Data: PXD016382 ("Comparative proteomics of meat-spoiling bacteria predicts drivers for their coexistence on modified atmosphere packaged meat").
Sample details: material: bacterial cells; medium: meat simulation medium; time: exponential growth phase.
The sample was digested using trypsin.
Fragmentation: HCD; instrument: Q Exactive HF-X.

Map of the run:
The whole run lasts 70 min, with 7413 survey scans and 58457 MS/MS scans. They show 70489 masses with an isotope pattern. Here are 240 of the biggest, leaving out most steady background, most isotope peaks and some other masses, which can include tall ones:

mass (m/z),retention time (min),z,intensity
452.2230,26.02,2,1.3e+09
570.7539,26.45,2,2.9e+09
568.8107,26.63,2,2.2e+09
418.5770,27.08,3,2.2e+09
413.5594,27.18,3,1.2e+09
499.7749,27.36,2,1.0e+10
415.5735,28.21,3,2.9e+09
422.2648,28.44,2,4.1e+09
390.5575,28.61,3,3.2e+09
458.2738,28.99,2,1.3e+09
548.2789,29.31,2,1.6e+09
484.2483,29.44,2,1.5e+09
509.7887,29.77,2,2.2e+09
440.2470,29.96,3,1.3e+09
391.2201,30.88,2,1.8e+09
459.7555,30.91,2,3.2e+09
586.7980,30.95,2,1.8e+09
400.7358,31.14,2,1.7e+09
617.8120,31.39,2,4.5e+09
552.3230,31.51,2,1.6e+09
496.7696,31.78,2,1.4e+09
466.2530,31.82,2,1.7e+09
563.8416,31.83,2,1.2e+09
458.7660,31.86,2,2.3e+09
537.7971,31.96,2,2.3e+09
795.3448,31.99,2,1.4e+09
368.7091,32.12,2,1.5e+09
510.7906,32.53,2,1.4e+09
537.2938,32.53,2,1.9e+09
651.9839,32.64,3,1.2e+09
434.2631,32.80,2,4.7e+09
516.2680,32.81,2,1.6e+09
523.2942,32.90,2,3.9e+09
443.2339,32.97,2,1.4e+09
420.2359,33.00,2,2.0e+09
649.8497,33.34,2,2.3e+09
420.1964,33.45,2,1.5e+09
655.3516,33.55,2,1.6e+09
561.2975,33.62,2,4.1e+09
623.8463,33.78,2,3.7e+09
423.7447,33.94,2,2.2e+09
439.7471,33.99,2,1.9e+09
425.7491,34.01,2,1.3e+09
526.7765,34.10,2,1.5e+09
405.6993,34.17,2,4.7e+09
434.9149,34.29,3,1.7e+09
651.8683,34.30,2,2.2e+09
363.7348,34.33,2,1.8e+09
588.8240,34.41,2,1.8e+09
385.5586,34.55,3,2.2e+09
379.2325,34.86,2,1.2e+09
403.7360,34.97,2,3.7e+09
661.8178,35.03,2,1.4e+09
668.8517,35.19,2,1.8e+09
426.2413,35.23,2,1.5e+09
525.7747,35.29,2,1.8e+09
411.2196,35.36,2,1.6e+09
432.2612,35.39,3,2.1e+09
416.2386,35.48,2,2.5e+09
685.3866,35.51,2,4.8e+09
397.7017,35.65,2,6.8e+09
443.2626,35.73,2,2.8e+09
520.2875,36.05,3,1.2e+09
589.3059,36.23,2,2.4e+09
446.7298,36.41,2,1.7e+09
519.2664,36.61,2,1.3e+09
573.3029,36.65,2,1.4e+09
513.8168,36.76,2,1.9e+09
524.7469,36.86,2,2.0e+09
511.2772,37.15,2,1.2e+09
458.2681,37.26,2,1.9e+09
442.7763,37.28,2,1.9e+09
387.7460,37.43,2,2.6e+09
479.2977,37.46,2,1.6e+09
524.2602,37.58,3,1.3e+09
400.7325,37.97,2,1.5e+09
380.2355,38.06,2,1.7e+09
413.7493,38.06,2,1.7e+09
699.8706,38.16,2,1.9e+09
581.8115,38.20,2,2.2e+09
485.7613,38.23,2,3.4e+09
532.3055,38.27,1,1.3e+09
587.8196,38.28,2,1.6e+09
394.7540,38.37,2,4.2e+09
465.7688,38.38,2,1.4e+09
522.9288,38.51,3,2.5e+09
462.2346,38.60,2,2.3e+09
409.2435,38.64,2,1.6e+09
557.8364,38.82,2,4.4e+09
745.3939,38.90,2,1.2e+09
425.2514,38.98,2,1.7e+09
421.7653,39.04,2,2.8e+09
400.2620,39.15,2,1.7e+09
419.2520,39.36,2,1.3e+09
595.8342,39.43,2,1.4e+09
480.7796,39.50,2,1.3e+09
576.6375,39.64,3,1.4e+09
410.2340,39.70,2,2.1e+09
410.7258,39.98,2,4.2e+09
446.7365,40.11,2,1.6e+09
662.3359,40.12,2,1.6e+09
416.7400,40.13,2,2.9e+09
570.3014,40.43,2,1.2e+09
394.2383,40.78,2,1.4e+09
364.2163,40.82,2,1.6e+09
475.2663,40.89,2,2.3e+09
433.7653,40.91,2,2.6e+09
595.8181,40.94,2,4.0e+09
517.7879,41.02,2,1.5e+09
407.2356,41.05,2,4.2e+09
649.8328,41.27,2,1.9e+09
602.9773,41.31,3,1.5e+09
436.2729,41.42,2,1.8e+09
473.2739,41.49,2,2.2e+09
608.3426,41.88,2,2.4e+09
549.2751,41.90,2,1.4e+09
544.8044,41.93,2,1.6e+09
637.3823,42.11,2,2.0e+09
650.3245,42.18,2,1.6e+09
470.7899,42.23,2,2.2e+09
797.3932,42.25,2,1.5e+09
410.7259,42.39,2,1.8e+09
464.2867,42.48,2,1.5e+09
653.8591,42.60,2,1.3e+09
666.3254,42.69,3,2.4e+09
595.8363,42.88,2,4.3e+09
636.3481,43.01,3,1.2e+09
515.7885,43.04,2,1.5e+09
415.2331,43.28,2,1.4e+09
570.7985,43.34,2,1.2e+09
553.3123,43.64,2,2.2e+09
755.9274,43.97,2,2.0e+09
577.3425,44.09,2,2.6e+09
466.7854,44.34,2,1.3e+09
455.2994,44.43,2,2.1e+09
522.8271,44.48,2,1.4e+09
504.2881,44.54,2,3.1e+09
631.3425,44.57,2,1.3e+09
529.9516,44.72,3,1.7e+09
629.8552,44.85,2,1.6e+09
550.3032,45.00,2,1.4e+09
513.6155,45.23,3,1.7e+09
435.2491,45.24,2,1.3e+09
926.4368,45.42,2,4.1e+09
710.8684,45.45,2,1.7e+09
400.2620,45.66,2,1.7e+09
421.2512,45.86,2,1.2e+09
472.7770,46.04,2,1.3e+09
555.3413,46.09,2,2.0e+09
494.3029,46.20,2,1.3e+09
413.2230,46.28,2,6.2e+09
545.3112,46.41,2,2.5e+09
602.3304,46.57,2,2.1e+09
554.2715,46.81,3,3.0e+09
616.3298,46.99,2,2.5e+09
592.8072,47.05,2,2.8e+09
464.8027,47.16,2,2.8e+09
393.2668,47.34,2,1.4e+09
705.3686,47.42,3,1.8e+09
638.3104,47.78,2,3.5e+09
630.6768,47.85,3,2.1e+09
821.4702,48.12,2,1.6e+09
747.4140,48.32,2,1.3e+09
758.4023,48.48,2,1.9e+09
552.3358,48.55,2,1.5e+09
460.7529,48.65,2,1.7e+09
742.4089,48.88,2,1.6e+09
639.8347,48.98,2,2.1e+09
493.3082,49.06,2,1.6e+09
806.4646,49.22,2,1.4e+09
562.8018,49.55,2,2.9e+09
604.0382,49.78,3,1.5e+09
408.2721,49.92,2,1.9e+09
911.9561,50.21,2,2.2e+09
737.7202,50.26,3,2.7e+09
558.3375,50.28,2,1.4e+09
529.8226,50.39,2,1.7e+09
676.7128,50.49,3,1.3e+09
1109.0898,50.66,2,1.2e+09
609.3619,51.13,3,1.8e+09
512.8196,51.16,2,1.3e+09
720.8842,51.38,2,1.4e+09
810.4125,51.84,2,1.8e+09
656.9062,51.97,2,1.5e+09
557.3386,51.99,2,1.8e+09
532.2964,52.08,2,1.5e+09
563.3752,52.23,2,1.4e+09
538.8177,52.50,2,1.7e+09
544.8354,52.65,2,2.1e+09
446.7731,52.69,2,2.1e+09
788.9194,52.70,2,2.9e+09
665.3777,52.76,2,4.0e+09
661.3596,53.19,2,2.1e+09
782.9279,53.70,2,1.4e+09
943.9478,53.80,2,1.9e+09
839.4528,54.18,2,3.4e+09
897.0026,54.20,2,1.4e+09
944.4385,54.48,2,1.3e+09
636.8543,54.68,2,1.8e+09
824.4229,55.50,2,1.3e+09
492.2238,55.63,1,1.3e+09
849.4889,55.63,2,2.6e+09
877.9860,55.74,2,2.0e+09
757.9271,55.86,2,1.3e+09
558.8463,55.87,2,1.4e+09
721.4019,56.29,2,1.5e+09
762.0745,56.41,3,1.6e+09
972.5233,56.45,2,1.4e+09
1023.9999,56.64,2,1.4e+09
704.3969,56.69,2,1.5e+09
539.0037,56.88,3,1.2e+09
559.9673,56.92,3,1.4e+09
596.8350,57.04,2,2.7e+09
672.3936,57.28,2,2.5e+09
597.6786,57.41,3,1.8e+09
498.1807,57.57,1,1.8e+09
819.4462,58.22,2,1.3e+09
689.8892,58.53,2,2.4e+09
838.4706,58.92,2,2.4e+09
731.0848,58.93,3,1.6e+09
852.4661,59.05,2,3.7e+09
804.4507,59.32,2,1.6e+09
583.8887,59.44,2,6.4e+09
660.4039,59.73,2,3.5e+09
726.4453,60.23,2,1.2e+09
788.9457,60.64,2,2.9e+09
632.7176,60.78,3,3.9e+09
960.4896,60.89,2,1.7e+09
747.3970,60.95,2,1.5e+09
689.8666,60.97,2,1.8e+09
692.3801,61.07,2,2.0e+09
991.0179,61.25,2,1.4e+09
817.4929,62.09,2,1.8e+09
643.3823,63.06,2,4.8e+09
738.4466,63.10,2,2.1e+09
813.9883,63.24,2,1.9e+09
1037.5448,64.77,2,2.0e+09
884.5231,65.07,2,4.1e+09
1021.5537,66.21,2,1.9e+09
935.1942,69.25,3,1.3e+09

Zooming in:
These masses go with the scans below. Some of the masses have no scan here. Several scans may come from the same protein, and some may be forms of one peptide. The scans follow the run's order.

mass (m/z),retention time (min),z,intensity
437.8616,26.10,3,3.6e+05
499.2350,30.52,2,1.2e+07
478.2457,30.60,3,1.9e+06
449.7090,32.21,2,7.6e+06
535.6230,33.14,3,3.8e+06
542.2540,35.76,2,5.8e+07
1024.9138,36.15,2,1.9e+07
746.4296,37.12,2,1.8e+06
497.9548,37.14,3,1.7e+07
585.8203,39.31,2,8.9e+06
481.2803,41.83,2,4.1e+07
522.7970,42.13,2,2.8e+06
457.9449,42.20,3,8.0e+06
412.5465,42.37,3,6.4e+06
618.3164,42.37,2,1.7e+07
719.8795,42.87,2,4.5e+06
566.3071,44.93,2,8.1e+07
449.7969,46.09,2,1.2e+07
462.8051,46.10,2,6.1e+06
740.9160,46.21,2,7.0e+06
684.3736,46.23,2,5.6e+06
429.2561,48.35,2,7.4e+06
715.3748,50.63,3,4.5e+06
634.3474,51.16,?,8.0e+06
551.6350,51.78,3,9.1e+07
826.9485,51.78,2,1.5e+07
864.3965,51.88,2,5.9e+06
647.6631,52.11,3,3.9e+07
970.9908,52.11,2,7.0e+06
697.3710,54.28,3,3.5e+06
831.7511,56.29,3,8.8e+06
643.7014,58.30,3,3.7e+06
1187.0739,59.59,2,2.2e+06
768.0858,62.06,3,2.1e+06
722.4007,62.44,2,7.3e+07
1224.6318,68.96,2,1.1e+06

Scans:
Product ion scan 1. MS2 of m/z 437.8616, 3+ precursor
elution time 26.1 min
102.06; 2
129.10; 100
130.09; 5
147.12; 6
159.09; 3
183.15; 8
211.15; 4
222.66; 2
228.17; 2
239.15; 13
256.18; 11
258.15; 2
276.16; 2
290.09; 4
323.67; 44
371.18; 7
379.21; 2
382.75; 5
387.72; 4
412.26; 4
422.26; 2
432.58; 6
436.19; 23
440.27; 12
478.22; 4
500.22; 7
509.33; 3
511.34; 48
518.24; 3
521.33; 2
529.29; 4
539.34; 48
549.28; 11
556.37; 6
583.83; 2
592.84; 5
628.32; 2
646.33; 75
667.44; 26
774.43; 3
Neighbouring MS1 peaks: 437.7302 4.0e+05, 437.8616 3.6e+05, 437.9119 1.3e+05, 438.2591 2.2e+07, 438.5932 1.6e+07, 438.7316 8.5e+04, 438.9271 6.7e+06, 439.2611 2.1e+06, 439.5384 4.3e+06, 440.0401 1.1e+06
Labelled peaks:
147.12  y1
276.16  y2
478.22  y4
290.09  b2
130.09  y1-17
258.15  y2-18
159.09  W immonium
Candidate peptides: {"EC(+57.02)KETWDSEK": "45%"}

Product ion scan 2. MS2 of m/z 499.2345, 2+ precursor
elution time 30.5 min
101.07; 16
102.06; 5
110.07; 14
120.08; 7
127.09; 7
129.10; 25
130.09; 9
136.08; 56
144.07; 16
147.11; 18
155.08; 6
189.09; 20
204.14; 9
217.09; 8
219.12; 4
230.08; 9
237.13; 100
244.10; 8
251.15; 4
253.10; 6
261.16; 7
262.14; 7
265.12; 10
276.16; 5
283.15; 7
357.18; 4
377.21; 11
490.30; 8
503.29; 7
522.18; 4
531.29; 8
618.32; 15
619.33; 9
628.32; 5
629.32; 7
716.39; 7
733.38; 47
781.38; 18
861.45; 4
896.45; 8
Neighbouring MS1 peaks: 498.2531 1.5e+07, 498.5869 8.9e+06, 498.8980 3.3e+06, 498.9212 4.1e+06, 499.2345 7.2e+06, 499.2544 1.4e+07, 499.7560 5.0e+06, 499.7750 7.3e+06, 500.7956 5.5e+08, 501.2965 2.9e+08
Labelled peaks:
147.11  y1
503.29  y4
618.32  y5
781.38  y6
217.09  b2
129.10  y1-18
130.09  y1-17
189.09  a2
357.18  int(DQI)
101.07  Q immonium
136.08  Y immonium
Candidate peptides: {"DTYDDQIK": "99%"}

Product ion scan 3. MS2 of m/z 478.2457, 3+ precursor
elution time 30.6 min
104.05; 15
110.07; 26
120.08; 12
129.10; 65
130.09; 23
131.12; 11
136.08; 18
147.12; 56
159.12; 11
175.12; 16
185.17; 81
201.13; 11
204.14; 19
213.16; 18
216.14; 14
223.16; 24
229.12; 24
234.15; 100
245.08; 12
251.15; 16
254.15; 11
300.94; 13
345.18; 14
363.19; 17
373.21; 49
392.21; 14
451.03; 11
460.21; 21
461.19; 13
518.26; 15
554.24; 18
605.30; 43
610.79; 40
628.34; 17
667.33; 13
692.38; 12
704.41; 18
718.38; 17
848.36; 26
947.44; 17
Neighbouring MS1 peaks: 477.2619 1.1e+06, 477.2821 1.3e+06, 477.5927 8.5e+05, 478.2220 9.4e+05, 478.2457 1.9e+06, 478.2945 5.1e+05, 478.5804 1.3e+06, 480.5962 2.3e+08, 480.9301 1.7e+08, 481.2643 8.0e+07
Labelled peaks:
147.12  y1
373.21  y3
947.44  y8
554.24  y9^2
610.79  y10^2
667.33  y11^2
213.16  b2
129.10  y1-18
130.09  y1-17
185.17  a2
345.18  int(SEK)
460.21  int(DSEK)
Candidate peptides: {"VILC(+57.02)DSEKDPEK": "99%"}

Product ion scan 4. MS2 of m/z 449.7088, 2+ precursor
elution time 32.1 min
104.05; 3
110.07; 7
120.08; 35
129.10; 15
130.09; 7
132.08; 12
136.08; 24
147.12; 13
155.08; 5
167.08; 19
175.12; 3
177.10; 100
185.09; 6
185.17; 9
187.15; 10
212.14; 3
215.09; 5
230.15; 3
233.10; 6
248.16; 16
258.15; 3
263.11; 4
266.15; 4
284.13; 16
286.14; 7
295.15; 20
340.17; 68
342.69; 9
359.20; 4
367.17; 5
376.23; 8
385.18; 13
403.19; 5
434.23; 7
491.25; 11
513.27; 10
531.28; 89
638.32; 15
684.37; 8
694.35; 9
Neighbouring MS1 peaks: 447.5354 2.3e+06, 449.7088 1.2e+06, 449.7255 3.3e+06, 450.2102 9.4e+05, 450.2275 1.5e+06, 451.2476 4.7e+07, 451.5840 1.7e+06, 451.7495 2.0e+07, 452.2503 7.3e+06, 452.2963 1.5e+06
Labelled peaks:
147.12  y1
376.23  y3
491.25  y4
638.32  y5
129.10  y1-18
130.09  y1-17
258.15  y2-17
359.20  y3-17
233.10  a2
104.05  M immonium
120.08  F immonium
Candidate peptides: {"EMFDTQK": "95%"}

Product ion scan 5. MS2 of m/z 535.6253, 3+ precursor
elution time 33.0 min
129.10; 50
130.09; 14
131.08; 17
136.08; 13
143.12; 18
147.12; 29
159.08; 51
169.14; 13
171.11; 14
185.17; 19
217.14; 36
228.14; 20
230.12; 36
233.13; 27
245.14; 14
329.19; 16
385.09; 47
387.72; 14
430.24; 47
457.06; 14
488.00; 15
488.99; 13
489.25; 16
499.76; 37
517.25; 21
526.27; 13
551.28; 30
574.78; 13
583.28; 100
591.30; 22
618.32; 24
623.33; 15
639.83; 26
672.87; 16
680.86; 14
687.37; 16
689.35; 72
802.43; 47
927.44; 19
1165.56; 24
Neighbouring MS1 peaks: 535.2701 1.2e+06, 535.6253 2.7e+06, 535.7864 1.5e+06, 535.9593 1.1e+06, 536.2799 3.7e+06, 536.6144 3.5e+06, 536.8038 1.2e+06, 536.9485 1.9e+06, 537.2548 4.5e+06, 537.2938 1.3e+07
Labelled peaks:
147.12  y1
430.24  y4
618.32  y6
689.35  y7
802.43  y8
129.10  y1-18
130.09  y1-17
Candidate peptides: {"LKGNM(+15.99)EIIASTPGEK selected as M+1": "90%"}

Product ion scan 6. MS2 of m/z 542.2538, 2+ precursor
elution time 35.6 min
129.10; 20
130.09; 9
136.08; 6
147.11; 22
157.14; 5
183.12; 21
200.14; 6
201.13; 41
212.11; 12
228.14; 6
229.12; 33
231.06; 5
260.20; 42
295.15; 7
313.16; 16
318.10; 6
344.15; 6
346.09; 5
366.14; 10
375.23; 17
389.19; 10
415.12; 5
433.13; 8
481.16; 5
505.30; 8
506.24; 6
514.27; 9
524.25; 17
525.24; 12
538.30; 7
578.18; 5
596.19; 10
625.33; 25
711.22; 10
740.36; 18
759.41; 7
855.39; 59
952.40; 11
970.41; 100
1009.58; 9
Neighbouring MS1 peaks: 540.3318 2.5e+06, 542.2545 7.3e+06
Labelled peaks:
147.11  y1
260.20  y2
375.23  y3
538.30  y4
625.33  y5
740.36  y6
855.39  y7
970.41  y8
229.12  b2
344.15  b3
129.10  y1-18
130.09  y1-17
952.40  y8-18
201.13  a2
231.06  int(DD)
318.10  int(DDS)
346.09  int(DDD)
366.14  int(DSY)
433.13  int(DDDS)
136.08  Y immonium
Candidate peptides: {"IDDDSYDLK": "99%"}

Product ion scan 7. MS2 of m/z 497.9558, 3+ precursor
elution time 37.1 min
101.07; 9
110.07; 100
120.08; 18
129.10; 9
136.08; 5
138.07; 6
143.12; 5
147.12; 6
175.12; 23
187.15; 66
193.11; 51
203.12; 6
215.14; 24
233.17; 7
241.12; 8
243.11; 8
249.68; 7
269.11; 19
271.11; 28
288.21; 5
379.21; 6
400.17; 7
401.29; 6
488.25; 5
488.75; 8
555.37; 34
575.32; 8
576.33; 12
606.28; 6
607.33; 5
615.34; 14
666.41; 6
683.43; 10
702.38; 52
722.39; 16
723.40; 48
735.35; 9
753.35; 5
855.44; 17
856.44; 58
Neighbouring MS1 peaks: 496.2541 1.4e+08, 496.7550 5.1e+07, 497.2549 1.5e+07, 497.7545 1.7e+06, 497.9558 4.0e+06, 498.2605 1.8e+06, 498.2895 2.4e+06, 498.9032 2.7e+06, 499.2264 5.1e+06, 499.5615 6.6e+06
Labelled peaks:
175.12  y1
288.21  y2
401.29  y3
249.68  y4^2
555.37  y5
683.43  y6
379.21  b3
607.33  b5
666.41  y6-17
101.07  Q immonium
110.07  H immonium
Candidate peptides: {"IQHVETTQGPLLR": "99%"}

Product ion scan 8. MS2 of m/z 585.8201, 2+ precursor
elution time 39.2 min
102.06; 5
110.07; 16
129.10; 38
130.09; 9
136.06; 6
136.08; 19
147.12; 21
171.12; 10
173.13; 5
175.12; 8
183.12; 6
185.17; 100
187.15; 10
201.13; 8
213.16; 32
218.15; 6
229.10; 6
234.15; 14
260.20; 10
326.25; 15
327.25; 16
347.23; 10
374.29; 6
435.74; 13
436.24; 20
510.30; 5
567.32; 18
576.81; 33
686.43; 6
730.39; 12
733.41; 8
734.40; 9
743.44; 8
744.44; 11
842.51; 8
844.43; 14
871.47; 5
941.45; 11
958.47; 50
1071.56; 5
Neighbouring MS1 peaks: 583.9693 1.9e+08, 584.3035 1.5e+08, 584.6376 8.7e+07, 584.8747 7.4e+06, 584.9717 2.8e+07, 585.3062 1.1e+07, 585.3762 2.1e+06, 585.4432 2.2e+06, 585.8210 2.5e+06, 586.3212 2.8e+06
Labelled peaks:
147.12  y1
234.15  y2
347.23  y3
510.30  y4
567.32  y5
730.39  y6
844.43  y7
958.47  y8
1071.56  y9
213.16  b2
129.10  y1-18
130.09  y1-17
941.45  y8-17
185.17  a2
173.13  int(LS-28)
183.12  int(LS-18)
201.13  int(LS)
229.10  int(NN)
136.08  Y immonium
Candidate peptides: {"VINNYGYLSK": "99%"}

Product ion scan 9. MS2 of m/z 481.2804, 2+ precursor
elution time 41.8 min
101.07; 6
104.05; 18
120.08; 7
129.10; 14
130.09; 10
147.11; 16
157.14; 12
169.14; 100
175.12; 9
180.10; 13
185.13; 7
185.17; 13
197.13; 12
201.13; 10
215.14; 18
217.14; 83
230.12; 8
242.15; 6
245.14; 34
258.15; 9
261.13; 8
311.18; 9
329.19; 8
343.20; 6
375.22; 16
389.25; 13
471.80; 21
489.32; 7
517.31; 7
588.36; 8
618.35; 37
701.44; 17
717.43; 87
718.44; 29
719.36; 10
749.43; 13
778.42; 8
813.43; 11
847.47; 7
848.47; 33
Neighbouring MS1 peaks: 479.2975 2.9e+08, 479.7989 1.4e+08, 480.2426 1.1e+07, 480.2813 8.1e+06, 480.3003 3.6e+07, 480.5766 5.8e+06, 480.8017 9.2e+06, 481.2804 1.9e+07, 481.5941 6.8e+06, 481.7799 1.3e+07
Labelled peaks:
147.11  y1
389.25  y3
517.31  y4
618.35  y5
717.43  y6
848.47  y7
245.14  b2
129.10  y1-18
130.09  y1-17
258.15  y2-18
217.14  a2
201.13  int(VT)
230.12  int(TQ)
242.15  int(QL)
311.18  int(VTQ-18)
329.19  int(VTQ)
343.20  int(TQL)
101.07  Q immonium
104.05  M immonium
Candidate peptides: {"LMVTQLEK": "99%"}

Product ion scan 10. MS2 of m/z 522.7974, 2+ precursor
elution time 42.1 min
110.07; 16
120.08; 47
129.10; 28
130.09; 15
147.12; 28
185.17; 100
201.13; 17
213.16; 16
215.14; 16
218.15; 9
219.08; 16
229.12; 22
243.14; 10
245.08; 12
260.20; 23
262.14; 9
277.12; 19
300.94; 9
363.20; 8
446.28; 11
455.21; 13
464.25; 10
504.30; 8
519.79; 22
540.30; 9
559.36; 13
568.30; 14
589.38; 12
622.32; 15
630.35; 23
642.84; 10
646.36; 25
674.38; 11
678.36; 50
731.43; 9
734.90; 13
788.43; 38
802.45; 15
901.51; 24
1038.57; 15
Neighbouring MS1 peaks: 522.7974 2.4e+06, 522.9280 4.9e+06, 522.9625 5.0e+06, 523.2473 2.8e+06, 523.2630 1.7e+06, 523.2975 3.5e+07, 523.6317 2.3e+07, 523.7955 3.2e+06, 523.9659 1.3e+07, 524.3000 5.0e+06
Labelled peaks:
446.28  y4
559.36  y5
802.45  y7
243.14  b2
215.14  a2
Candidate peptides: {"LENELASIR": "90%"}

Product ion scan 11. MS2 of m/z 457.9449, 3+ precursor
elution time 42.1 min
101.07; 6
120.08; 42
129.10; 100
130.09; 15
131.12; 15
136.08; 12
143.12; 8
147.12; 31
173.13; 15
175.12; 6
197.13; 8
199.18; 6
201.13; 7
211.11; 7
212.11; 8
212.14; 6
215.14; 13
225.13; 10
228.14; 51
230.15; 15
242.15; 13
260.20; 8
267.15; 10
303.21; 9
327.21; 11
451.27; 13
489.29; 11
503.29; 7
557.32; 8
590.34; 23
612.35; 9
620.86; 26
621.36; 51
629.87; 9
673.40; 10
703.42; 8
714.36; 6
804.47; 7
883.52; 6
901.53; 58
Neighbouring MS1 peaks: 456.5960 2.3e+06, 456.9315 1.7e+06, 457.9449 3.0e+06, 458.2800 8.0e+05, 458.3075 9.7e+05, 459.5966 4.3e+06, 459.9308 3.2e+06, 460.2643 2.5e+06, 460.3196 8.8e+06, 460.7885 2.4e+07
Labelled peaks:
147.12  y1
303.21  y3
489.29  y4
590.34  y5
703.42  y6
804.47  y7
901.53  y8
451.27  y8^2
629.87  y11^2
242.15  b2
129.10  y1-18
130.09  y1-17
883.52  y8-18
557.32  y10-17^2
620.86  y11-18^2
621.36  y11-17^2
225.13  b2-17
327.21  int(TKP)
101.07  Q immonium
Candidate peptides: {"IQTKPTITWGVK": "99%"}

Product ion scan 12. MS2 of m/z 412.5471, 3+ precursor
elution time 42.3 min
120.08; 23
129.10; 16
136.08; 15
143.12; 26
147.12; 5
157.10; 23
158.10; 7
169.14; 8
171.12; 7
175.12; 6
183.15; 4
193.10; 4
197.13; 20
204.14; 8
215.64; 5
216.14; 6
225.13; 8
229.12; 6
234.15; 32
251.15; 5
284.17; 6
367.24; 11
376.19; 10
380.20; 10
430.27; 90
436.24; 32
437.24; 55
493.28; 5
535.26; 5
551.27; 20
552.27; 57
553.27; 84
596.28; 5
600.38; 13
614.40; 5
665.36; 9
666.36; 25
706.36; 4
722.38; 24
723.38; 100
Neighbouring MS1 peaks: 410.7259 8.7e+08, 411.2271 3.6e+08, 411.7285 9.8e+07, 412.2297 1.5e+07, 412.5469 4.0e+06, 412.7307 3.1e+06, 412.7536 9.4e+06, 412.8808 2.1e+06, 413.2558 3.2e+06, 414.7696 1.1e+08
Labelled peaks:
147.12  y1
204.14  y2
376.19  y4
596.28  y6
251.15  b2
380.20  b3
493.28  b4
129.10  y1-18
120.08  F immonium
136.08  Y immonium
Candidate peptides: {"LHELFGYGDGK": "90%"}

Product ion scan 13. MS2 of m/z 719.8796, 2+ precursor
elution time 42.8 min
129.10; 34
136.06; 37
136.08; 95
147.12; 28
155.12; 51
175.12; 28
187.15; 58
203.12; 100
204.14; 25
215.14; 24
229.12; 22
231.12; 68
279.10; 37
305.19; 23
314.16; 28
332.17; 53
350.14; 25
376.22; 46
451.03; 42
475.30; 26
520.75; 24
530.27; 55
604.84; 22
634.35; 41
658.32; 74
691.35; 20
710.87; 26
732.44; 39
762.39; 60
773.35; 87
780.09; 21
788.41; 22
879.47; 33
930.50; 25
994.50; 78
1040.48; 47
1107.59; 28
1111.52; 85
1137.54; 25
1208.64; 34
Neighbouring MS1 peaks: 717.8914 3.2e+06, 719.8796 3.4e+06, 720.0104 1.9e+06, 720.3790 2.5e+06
Labelled peaks:
147.12  y1
305.19  y3
376.22  y4
475.30  y5
732.44  y8
879.47  y9
994.50  y10
1107.59  y11
1208.64  y12
231.12  b2
332.17  b3
129.10  y1-18
930.50  y10-64
314.16  b3-18
203.12  a2
710.87  precursor-18^2
Candidate peptides: {"VMTLDM(+15.99)GTVVAGTK": "99%"}

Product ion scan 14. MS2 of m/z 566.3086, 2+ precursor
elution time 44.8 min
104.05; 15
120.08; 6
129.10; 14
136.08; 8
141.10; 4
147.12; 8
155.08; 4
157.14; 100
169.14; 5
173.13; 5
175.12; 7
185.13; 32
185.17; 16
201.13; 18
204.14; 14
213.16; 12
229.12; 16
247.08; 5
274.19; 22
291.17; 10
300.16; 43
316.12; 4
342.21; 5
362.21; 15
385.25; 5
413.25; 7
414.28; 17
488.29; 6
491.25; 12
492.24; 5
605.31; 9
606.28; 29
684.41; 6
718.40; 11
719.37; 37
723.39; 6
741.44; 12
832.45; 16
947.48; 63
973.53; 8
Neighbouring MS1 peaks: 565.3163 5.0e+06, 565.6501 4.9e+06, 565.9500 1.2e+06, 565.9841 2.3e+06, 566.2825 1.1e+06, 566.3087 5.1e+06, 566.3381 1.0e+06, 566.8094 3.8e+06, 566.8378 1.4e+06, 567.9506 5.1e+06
Labelled peaks:
147.12  y1
291.17  y3
362.21  y4
491.25  y5
606.28  y6
719.37  y7
832.45  y8
947.48  y9
185.13  b2
300.16  b3
413.25  b4
129.10  y1-18
157.14  a2
385.25  a4
229.12  int(ID)
316.12  int(DEA)
342.21  int(IDL)
Candidate peptides: {"AIDLIDEAGSK": "85%", "AIDLLDEAGSK": "15%"}
Mass alone cannot separate the I and L versions.
Probably co-isolated: TVGHVTQVMGPVVDVR [z=3] - y1 175.12, b2 201.13, y2 274.19, y4 488.29, y6 684.41, b7 723.39, y7 741.44

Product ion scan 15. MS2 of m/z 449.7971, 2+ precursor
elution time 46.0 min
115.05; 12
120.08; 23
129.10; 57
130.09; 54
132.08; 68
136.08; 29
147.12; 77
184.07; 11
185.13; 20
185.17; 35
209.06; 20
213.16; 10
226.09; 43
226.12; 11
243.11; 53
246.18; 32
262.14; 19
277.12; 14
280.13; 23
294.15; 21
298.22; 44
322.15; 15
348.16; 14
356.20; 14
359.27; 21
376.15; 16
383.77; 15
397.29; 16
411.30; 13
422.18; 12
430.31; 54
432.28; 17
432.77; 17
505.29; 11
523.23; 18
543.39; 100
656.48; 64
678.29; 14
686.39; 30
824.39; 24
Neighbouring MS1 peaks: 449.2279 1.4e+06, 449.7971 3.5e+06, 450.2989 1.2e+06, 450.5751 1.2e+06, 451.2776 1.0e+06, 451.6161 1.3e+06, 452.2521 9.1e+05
Labelled peaks:
147.12  y1
246.18  y2
359.27  y3
430.31  y4
543.39  y5
656.48  y6
243.11  b2
356.20  b3
129.10  y1-18
130.09  y1-17
226.09  b2-17
185.13  int(IA)
185.17  int(LV-28)
213.16  int(LV)
298.22  int(IIA)
397.29  int(IALV)
411.30  int(IIAL)
Candidate peptides: {"NQIIALVK": "99%"}

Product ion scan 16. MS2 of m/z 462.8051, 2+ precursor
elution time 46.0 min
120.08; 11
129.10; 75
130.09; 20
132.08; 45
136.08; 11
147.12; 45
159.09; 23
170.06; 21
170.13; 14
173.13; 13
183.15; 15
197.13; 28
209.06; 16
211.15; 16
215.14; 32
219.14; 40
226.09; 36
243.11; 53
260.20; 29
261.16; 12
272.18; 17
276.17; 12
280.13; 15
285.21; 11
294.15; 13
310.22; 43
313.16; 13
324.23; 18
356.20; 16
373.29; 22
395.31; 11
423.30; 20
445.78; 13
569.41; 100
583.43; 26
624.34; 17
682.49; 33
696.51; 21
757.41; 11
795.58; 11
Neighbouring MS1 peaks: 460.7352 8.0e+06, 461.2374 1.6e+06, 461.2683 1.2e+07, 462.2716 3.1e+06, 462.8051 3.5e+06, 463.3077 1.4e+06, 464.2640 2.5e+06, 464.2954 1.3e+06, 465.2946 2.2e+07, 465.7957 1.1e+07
Labelled peaks:
147.12  y1
260.20  y2
373.29  y3
569.41  y5
285.21  y5^2
682.49  y6
243.11  b2
356.20  b3
129.10  y1-18
130.09  y1-17
226.09  b2-17
310.22  int(LPV)
423.30  int(LPVI)
Candidate peptides: {"NQLPVIIK": "99%"}

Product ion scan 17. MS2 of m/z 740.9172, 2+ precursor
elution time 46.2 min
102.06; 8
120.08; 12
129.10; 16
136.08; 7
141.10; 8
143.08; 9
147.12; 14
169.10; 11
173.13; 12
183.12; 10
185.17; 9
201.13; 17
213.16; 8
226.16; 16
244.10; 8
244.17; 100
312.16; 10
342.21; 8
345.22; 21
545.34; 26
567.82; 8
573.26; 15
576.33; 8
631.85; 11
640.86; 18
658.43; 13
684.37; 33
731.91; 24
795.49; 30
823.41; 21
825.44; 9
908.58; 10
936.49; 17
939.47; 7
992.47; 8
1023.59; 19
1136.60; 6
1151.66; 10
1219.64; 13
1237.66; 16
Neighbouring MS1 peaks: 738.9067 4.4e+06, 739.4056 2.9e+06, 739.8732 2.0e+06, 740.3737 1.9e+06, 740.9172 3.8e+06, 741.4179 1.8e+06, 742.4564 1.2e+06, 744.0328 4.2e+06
Labelled peaks:
147.12  y1
244.17  y2
345.22  y3
545.34  y5
1151.66  y10
576.33  y10^2
640.86  y11^2
684.37  y12^2
201.13  b2
573.26  b5
823.41  b7
936.49  b8
1136.60  b10
1237.66  b11
129.10  y1-18
226.16  y2-18
567.82  y10-17^2
631.85  y11-18^2
183.12  b2-18
312.16  b3-18
1219.64  b11-18
173.13  a2
731.91  precursor-18^2
244.10  int(QD)
102.06  E immonium
Candidate peptides: {"LSEQDIHISLTPK": "99%"}

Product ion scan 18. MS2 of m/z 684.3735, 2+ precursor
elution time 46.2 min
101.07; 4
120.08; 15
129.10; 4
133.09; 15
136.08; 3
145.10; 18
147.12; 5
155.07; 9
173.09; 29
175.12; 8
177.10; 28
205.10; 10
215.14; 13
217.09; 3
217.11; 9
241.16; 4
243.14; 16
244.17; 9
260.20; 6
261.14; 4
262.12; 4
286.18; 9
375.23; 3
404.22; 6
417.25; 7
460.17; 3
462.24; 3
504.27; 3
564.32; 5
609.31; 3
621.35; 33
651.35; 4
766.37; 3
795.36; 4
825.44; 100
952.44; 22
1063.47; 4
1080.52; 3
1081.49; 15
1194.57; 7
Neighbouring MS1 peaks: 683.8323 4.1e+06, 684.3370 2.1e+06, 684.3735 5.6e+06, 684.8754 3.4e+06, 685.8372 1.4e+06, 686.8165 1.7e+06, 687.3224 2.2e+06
Labelled peaks:
147.12  y1
244.17  y2
217.09  b2
460.17  b4
Candidate peptides: {"SEQDIHISLTPK": "40%"}

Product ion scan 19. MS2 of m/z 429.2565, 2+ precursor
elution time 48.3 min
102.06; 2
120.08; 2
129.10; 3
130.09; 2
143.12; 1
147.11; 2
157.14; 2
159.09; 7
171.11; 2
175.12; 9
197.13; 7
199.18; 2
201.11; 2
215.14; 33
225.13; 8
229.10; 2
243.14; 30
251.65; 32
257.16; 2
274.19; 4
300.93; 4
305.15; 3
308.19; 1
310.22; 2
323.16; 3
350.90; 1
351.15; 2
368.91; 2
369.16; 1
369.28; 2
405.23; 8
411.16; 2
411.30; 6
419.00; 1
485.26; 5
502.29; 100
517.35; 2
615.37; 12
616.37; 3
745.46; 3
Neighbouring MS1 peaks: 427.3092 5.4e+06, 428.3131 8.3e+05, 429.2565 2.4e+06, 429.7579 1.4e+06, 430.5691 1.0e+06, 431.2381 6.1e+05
Labelled peaks:
175.12  y1
274.19  y2
405.23  y3
502.29  y4
251.65  y4^2
615.37  y5
308.19  y5^2
243.14  b2
257.16  y2-17
485.26  y4-17
225.13  b2-18
102.06  a1
215.14  a2
201.11  int(PM-28)
229.10  int(PM)
Candidate peptides: {"ELIPMVR": "99%"}

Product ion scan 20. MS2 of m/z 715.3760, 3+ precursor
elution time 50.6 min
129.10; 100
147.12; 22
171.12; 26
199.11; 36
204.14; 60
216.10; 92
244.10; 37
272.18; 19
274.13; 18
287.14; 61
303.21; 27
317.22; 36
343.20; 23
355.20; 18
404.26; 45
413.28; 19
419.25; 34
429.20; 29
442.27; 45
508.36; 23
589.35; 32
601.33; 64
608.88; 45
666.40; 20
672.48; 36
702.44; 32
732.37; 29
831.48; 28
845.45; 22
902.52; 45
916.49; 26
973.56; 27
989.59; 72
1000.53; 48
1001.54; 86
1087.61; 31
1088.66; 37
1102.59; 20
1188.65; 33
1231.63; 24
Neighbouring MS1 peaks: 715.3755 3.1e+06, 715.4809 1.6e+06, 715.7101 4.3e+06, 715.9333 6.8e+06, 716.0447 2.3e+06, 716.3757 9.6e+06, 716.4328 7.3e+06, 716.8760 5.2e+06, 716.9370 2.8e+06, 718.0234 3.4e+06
Labelled peaks:
147.12  y1
601.33  y5
732.37  y6
845.45  y7
916.49  y8
216.10  b2
287.14  b3
129.10  y1-18
429.20  int(AIED)
Candidate peptides: {"TNAIEDEKVEVALMPEVEK": "90%"}
Probably co-isolated: VDKVGNLQFIIGK [z=2] - y2 204.14, y3 317.22, b3 343.20, b4 442.27, y9 989.59, y10 1088.66

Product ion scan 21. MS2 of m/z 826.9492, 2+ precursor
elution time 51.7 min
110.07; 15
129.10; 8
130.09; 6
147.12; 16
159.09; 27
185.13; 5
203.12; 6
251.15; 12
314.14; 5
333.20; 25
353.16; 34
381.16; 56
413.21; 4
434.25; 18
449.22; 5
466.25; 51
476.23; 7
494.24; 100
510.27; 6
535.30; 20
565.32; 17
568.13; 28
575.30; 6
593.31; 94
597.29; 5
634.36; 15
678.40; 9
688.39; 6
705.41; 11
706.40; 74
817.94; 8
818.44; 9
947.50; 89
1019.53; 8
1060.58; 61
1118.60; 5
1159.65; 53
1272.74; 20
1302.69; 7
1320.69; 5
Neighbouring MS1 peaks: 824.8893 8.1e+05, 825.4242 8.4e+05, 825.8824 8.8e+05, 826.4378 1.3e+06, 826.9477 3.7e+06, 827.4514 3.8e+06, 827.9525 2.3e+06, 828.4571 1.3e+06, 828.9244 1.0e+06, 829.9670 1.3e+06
Labelled peaks:
147.12  y1
333.20  y2
434.25  y3
535.30  y4
634.36  y5
947.50  y8
1060.58  y9
1159.65  y10
1272.74  y11
705.41  y12^2
381.16  b4
494.24  b5
593.31  b6
706.40  b7
1019.53  b10
510.27  b10^2
1118.60  b11
1320.69  b13
129.10  y1-18
130.09  y1-17
476.23  b5-18
575.30  b6-18
688.39  b7-18
1302.69  b13-18
353.16  a4
466.25  a5
565.32  a6
678.40  a7
817.94  precursor-18^2
251.15  int(HL)
314.14  int(PTD)
413.21  int(PTDV)
110.07  H immonium
159.09  W immonium
818.44  precursor-18^2 iso1
Candidate peptides: {"AGDHLVLPTDVTTWK": "99%"}

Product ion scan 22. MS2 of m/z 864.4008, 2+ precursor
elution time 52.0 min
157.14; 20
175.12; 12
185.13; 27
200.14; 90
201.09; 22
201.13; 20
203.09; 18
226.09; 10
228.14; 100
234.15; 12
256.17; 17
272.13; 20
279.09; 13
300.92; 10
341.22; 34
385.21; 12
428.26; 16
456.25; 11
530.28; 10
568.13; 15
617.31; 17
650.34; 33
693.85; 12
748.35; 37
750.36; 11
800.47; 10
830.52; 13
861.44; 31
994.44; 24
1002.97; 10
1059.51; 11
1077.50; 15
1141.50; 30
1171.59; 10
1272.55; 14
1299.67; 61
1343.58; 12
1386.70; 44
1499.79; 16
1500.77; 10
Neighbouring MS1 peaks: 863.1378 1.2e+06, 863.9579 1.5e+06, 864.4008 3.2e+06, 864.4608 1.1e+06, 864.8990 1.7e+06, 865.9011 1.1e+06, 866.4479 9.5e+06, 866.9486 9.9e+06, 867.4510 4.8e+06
Labelled peaks:
175.12  y1
750.36  y6
994.44  y8
1141.50  y9
1272.55  y10
1343.58  y11
185.13  b2
256.17  b3
385.21  b4
456.25  b5
1077.50  y9-64
157.14  a2
428.26  a5
Candidate peptides: {"ALAEAMFEDEDAM(+15.99)IR": "90%"}

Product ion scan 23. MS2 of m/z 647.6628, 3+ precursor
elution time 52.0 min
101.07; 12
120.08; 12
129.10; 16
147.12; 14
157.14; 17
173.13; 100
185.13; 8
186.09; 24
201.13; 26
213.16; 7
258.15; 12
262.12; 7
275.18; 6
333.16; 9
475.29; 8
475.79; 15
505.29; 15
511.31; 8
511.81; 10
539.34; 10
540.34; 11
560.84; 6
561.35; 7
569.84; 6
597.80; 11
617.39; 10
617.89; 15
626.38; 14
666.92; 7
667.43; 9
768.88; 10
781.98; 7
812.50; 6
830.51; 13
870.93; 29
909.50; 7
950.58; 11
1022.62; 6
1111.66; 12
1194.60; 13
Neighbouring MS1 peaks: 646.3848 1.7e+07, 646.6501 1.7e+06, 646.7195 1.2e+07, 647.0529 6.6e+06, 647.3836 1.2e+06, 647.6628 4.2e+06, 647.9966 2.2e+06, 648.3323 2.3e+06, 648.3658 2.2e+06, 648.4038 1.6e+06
Labelled peaks:
147.12  y1
275.18  y2
505.29  y4
1194.60  y10
597.80  y10^2
768.88  y14^2
870.93  y16^2
201.13  b2
258.15  b3
129.10  y1-18
173.13  a2
262.12  int(GFG)
333.16  int(GFGA)
101.07  Q immonium
120.08  F immonium
Candidate peptides: {"TVGFGAVDPSKDFDVMQK": "90%"}

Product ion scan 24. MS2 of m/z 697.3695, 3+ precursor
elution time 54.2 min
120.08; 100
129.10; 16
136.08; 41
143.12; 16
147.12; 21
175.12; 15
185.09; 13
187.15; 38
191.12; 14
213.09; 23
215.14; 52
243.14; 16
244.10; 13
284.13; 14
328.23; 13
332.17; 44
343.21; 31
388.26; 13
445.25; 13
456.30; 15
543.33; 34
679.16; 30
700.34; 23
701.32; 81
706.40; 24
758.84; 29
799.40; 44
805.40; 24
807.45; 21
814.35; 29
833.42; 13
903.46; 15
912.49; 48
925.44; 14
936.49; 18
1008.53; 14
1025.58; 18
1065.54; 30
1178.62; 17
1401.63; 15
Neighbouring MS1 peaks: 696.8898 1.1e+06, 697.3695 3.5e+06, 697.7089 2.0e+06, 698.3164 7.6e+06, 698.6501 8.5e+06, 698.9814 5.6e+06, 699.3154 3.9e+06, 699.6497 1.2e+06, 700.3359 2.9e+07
Labelled peaks:
175.12  y1
343.21  y3
456.30  y4
543.33  y5
706.40  y6
807.45  y7
936.49  y8
1065.54  y9
1178.62  y10
700.34  b6
799.40  b7
912.49  b8
1025.58  b9
191.12  b3-18^2
136.08  Y immonium
Candidate peptides: {"RIEDADVILEETYSLPAR": "90%"}

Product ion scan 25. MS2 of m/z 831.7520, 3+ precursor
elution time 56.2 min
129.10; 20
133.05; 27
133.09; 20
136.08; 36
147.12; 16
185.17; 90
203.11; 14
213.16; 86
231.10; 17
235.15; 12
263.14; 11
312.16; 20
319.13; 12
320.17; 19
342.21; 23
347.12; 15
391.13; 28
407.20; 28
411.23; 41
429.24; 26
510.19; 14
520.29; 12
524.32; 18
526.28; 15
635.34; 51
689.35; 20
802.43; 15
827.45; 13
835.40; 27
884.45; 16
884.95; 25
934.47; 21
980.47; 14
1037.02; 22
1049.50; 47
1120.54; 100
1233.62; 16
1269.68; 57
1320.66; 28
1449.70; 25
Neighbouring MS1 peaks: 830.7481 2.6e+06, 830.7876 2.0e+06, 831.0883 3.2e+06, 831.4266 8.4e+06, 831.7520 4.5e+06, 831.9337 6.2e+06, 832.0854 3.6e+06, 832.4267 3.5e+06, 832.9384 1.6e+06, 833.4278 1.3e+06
Labelled peaks:
147.12  y1
526.28  y5
689.35  y6
802.43  y7
1269.68  y12
635.34  y12^2
827.45  y16^2
231.10  b2
391.13  b3
129.10  y1-18
203.11  a2
510.19  int(C(+57.02)WY)
133.05  C(cam) immonium
136.08  Y immonium
Candidate peptides: {"TEC(+57.02)WYVIAAEPGAEIIYGHNAK selected as M+1": "90%"}

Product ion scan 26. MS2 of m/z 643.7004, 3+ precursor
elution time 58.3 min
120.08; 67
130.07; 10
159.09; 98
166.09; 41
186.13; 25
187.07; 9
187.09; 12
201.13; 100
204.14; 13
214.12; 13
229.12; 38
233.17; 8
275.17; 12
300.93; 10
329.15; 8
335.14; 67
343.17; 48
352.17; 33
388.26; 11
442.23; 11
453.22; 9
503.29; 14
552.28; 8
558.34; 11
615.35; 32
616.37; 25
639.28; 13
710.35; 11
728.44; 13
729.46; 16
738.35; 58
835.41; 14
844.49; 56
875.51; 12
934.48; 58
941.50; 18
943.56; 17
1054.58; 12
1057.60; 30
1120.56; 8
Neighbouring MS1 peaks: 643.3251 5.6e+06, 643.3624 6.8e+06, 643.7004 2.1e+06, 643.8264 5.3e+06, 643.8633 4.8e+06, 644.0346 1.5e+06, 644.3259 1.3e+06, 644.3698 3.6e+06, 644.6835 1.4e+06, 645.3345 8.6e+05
Labelled peaks:
204.14  y2
558.34  y6
615.35  y7
728.44  y8
875.51  y9
941.50  b9
1054.58  b10
186.13  y2-18
120.08  F immonium
Candidate peptides: {"DPARPIGSFIFLGPTGVGK": "90%"}
Probably co-isolated: DINVDIIDLAGK [z=2] - b2 229.12, y3 275.17, b3 343.17, y4 388.26, b4 442.23, y5 503.29, y6 616.37, y7 729.46, y8 844.49, y9 943.56, y10 1057.60

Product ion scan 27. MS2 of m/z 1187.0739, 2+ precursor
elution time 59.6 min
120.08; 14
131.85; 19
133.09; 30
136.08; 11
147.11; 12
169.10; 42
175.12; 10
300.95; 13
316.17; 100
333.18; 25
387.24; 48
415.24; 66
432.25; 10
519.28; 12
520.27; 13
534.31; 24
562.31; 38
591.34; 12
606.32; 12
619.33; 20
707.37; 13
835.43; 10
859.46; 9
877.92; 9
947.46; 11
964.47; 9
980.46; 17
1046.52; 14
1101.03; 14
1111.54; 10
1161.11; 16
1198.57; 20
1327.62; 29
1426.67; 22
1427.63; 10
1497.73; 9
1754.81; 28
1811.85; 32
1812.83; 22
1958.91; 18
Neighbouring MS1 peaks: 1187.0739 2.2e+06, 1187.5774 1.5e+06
Labelled peaks: none made
Candidate peptides: no reliable match

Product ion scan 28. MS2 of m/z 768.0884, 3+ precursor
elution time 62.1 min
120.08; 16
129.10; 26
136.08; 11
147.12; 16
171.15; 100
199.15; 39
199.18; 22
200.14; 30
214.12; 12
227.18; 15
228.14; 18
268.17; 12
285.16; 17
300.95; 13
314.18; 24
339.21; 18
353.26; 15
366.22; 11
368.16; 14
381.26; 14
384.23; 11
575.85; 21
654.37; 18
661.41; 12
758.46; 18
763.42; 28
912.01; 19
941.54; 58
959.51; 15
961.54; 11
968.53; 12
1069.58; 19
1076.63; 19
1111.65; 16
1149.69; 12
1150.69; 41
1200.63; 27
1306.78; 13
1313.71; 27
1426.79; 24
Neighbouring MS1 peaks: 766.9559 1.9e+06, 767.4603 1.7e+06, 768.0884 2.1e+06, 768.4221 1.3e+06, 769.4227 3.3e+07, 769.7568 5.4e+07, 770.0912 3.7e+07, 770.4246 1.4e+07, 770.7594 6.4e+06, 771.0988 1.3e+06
Labelled peaks:
147.12  y1
654.37  y6
384.23  y7^2
968.53  y9
1069.58  y10
1200.63  y11
1313.71  y12
1426.79  y13
199.15  b2
314.18  b3
129.10  y1-18
171.15  a2
285.16  int(NIG)
120.08  F immonium
Candidate peptides: {"VVDFSNTIIIMTSNIGAHEIK": "90%"}

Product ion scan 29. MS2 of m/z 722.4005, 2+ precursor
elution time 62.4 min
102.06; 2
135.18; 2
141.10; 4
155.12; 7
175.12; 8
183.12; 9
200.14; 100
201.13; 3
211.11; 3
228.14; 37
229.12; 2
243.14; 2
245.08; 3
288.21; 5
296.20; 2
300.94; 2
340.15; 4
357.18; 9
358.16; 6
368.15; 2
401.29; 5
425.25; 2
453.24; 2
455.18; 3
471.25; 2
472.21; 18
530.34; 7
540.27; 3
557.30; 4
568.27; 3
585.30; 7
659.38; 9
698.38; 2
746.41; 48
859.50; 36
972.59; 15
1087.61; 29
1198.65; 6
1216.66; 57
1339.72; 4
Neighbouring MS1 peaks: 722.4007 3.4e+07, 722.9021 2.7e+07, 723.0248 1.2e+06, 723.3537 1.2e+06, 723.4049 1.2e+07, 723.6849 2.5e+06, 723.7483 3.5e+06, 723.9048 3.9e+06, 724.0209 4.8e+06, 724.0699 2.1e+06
Labelled peaks:
175.12  y1
288.21  y2
401.29  y3
530.34  y4
659.38  y5
746.41  y6
859.50  y7
972.59  y8
1087.61  y9
1216.66  y10
228.14  b2
357.18  b3
472.21  b4
585.30  b5
698.38  b6
1198.65  y10-18
211.11  b2-17
340.15  b3-17
455.18  b4-17
568.27  b5-17
200.14  a2
557.30  a5
183.12  int(LS-18)
201.13  int(LS)
243.14  int(IE)
245.08  int(ED)
358.16  int(IED)
471.25  int(IEDL)
102.06  E immonium
Candidate peptides: {"NIEDLLSEEILR": "99%"}

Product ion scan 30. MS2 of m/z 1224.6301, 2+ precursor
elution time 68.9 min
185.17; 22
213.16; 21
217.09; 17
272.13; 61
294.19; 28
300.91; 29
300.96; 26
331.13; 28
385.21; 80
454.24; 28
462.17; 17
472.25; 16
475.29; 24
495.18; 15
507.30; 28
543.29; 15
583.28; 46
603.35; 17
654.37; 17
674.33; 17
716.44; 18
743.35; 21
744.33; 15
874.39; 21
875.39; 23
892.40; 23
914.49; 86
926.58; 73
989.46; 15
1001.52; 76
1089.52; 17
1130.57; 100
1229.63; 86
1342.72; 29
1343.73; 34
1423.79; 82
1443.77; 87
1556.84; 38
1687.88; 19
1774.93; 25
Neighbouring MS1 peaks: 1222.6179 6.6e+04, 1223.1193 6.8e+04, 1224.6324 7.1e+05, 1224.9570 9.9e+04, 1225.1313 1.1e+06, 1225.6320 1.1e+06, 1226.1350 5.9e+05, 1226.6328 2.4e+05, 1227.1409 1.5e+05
Labelled peaks:
294.19  y2
507.30  y4
654.37  y5
914.49  y7
1001.52  y8
1130.57  y9
1229.63  y10
1342.72  y11
1443.77  y12
1556.84  y13
1687.88  y14
1774.93  y15
213.16  b2
543.29  b5
674.33  b6
892.40  b8
743.35  b7-18
744.33  b7-17
874.39  b8-18
875.39  b8-17
1089.52  b10-17
185.17  a2
217.09  int(SE)
331.13  int(SEN)
462.17  int(SENM)
1343.73  y11 iso1
Candidate peptides: {"VISENMSMITLVESPYFNVFK": "99%"}

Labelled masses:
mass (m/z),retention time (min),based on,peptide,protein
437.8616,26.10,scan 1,EC(+57.02)KETWDSEK (only a guess),"ATP-dependent Clp protease ATP-binding subunit (A0A1D2KCM1), if the peptide is right"
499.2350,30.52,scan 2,DTYDDQIK,Secreted cell wall DL-endopeptidase (A0A1D2KLN8)
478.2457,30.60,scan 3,VILC(+57.02)DSEKDPEK,LacI family transcriptional regulator (A0A1D2K5J4)
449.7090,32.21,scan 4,EMFDTQK,Secreted cell wall DL-endopeptidase (A0A1D2KLN8)
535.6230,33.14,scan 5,LKGNM(+15.99)EIIASTPGEK selected as M+1,manA
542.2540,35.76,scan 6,IDDDSYDLK,manA
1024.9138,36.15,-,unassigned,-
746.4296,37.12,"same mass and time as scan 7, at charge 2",IQHVETTQGPLLR,YdbS-like PH domain-containing protein (A0A1D2LY79)
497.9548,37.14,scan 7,IQHVETTQGPLLR,YdbS-like PH domain-containing protein (A0A1D2LY79)
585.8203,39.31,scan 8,VINNYGYLSK,LacI family transcriptional regulator (A0A1D2K5J4)
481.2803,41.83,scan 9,LMVTQLEK,ATP-dependent Clp protease ATP-binding subunit (A0A1D2KCM1)
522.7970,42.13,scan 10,LENELASIR,ATP-dependent Clp protease ATP-binding subunit (A0A1D2KCM1)
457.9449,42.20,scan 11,IQTKPTITWGVK,glnH
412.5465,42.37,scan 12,LHELFGYGDGK,manA
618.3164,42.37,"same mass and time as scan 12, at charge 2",LHELFGYGDGK,manA
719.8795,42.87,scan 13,VMTLDM(+15.99)GTVVAGTK,ATP-dependent Clp protease ATP-binding subunit (A0A1D2KCM1)
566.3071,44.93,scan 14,AIDLIDEAGSK,ATP-dependent Clp protease ATP-binding subunit (A0A1D2KCM1)
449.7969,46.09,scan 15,NQIIALVK,YdbS-like PH domain-containing protein (A0A1D2LY79)
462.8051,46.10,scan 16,NQLPVIIK,YdbS-like PH domain-containing protein (A0A1D2LY79)
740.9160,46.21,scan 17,LSEQDIHISLTPK,ATP-dependent Clp protease ATP-binding subunit (A0A1D2KCM1)
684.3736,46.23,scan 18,SEQDIHISLTPK (only a guess),"ATP-dependent Clp protease ATP-binding subunit (A0A1D2KCM1), if the peptide is right"
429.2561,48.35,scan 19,ELIPMVR,YdbS-like PH domain-containing protein (A0A1D2LY79)
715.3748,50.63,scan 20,TNAIEDEKVEVALMPEVEK,Secreted cell wall DL-endopeptidase (A0A1D2KLN8)
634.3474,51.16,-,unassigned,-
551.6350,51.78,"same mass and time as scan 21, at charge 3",AGDHLVLPTDVTTWK,manA
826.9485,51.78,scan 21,AGDHLVLPTDVTTWK,manA
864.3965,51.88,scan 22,ALAEAMFEDEDAM(+15.99)IR,ATP-dependent Clp protease ATP-binding subunit (A0A1D2KCM1)
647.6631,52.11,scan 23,TVGFGAVDPSKDFDVMQK,ATP-dependent Clp protease ATP-binding subunit (A0A1D2KCM1)
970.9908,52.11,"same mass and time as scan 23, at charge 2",TVGFGAVDPSKDFDVMQK,ATP-dependent Clp protease ATP-binding subunit (A0A1D2KCM1)
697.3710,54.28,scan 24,RIEDADVILEETYSLPAR,LacI family transcriptional regulator (A0A1D2K5J4)
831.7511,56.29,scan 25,TEC(+57.02)WYVIAAEPGAEIIYGHNAK selected as M+1,manA
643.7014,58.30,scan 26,DPARPIGSFIFLGPTGVGK,ATP-dependent Clp protease ATP-binding subunit (A0A1D2KCM1)
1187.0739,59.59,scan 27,unassigned,-
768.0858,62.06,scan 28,VVDFSNTIIIMTSNIGAHEIK,ATP-dependent Clp protease ATP-binding subunit (A0A1D2KCM1)
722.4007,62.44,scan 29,NIEDLLSEEILR,ATP-dependent Clp protease ATP-binding subunit (A0A1D2KCM1)
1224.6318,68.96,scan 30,VISENMSMITLVESPYFNVFK,manA

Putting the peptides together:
- Scans 2, 4 and 20: 3 peptides of Secreted cell wall DL-endopeptidase (CNY62_05650, A0A1D2KLN8). These scans cover residues 26-33, 140-146 and 248-266 of its 433 residues.
- Scans 3, 8 and 24: 3 peptides of LacI family transcriptional regulator (CNY62_08270, A0A1D2K5J4). These scans cover residues 22-31, 93-104 and 302-319 of its 326 residues.
- Scans 5, 6, 12, 21, 25 and 30: 6 peptides of Mannose-6-phosphate isomerase (manA, A0A1D2LZA3). These scans cover residues 21-31, 113-134, 231-251 and 280-318 of its 320 residues.
- Scans 7, 15, 16 and 19: 4 peptides of YdbS-like PH domain-containing protein (CNY62_09345, A0A1D2LY79). These scans cover residues 9-16, 98-117 and 148-155 of its 161 residues.
- Scans 9, 10, 13, 14, 17, 22, 23, 26, 28 and 29: 10 peptides of ATP-dependent Clp protease ATP-binding subunit (CNY62_06330, A0A1D2KCM1). These scans cover residues 238-251, 390-400, 415-423, 532-550, 556-570, 645-665, 669-686, 724-731, 733-745 and 771-782 of its 833 residues. Scans 1 and 18 may belong here too.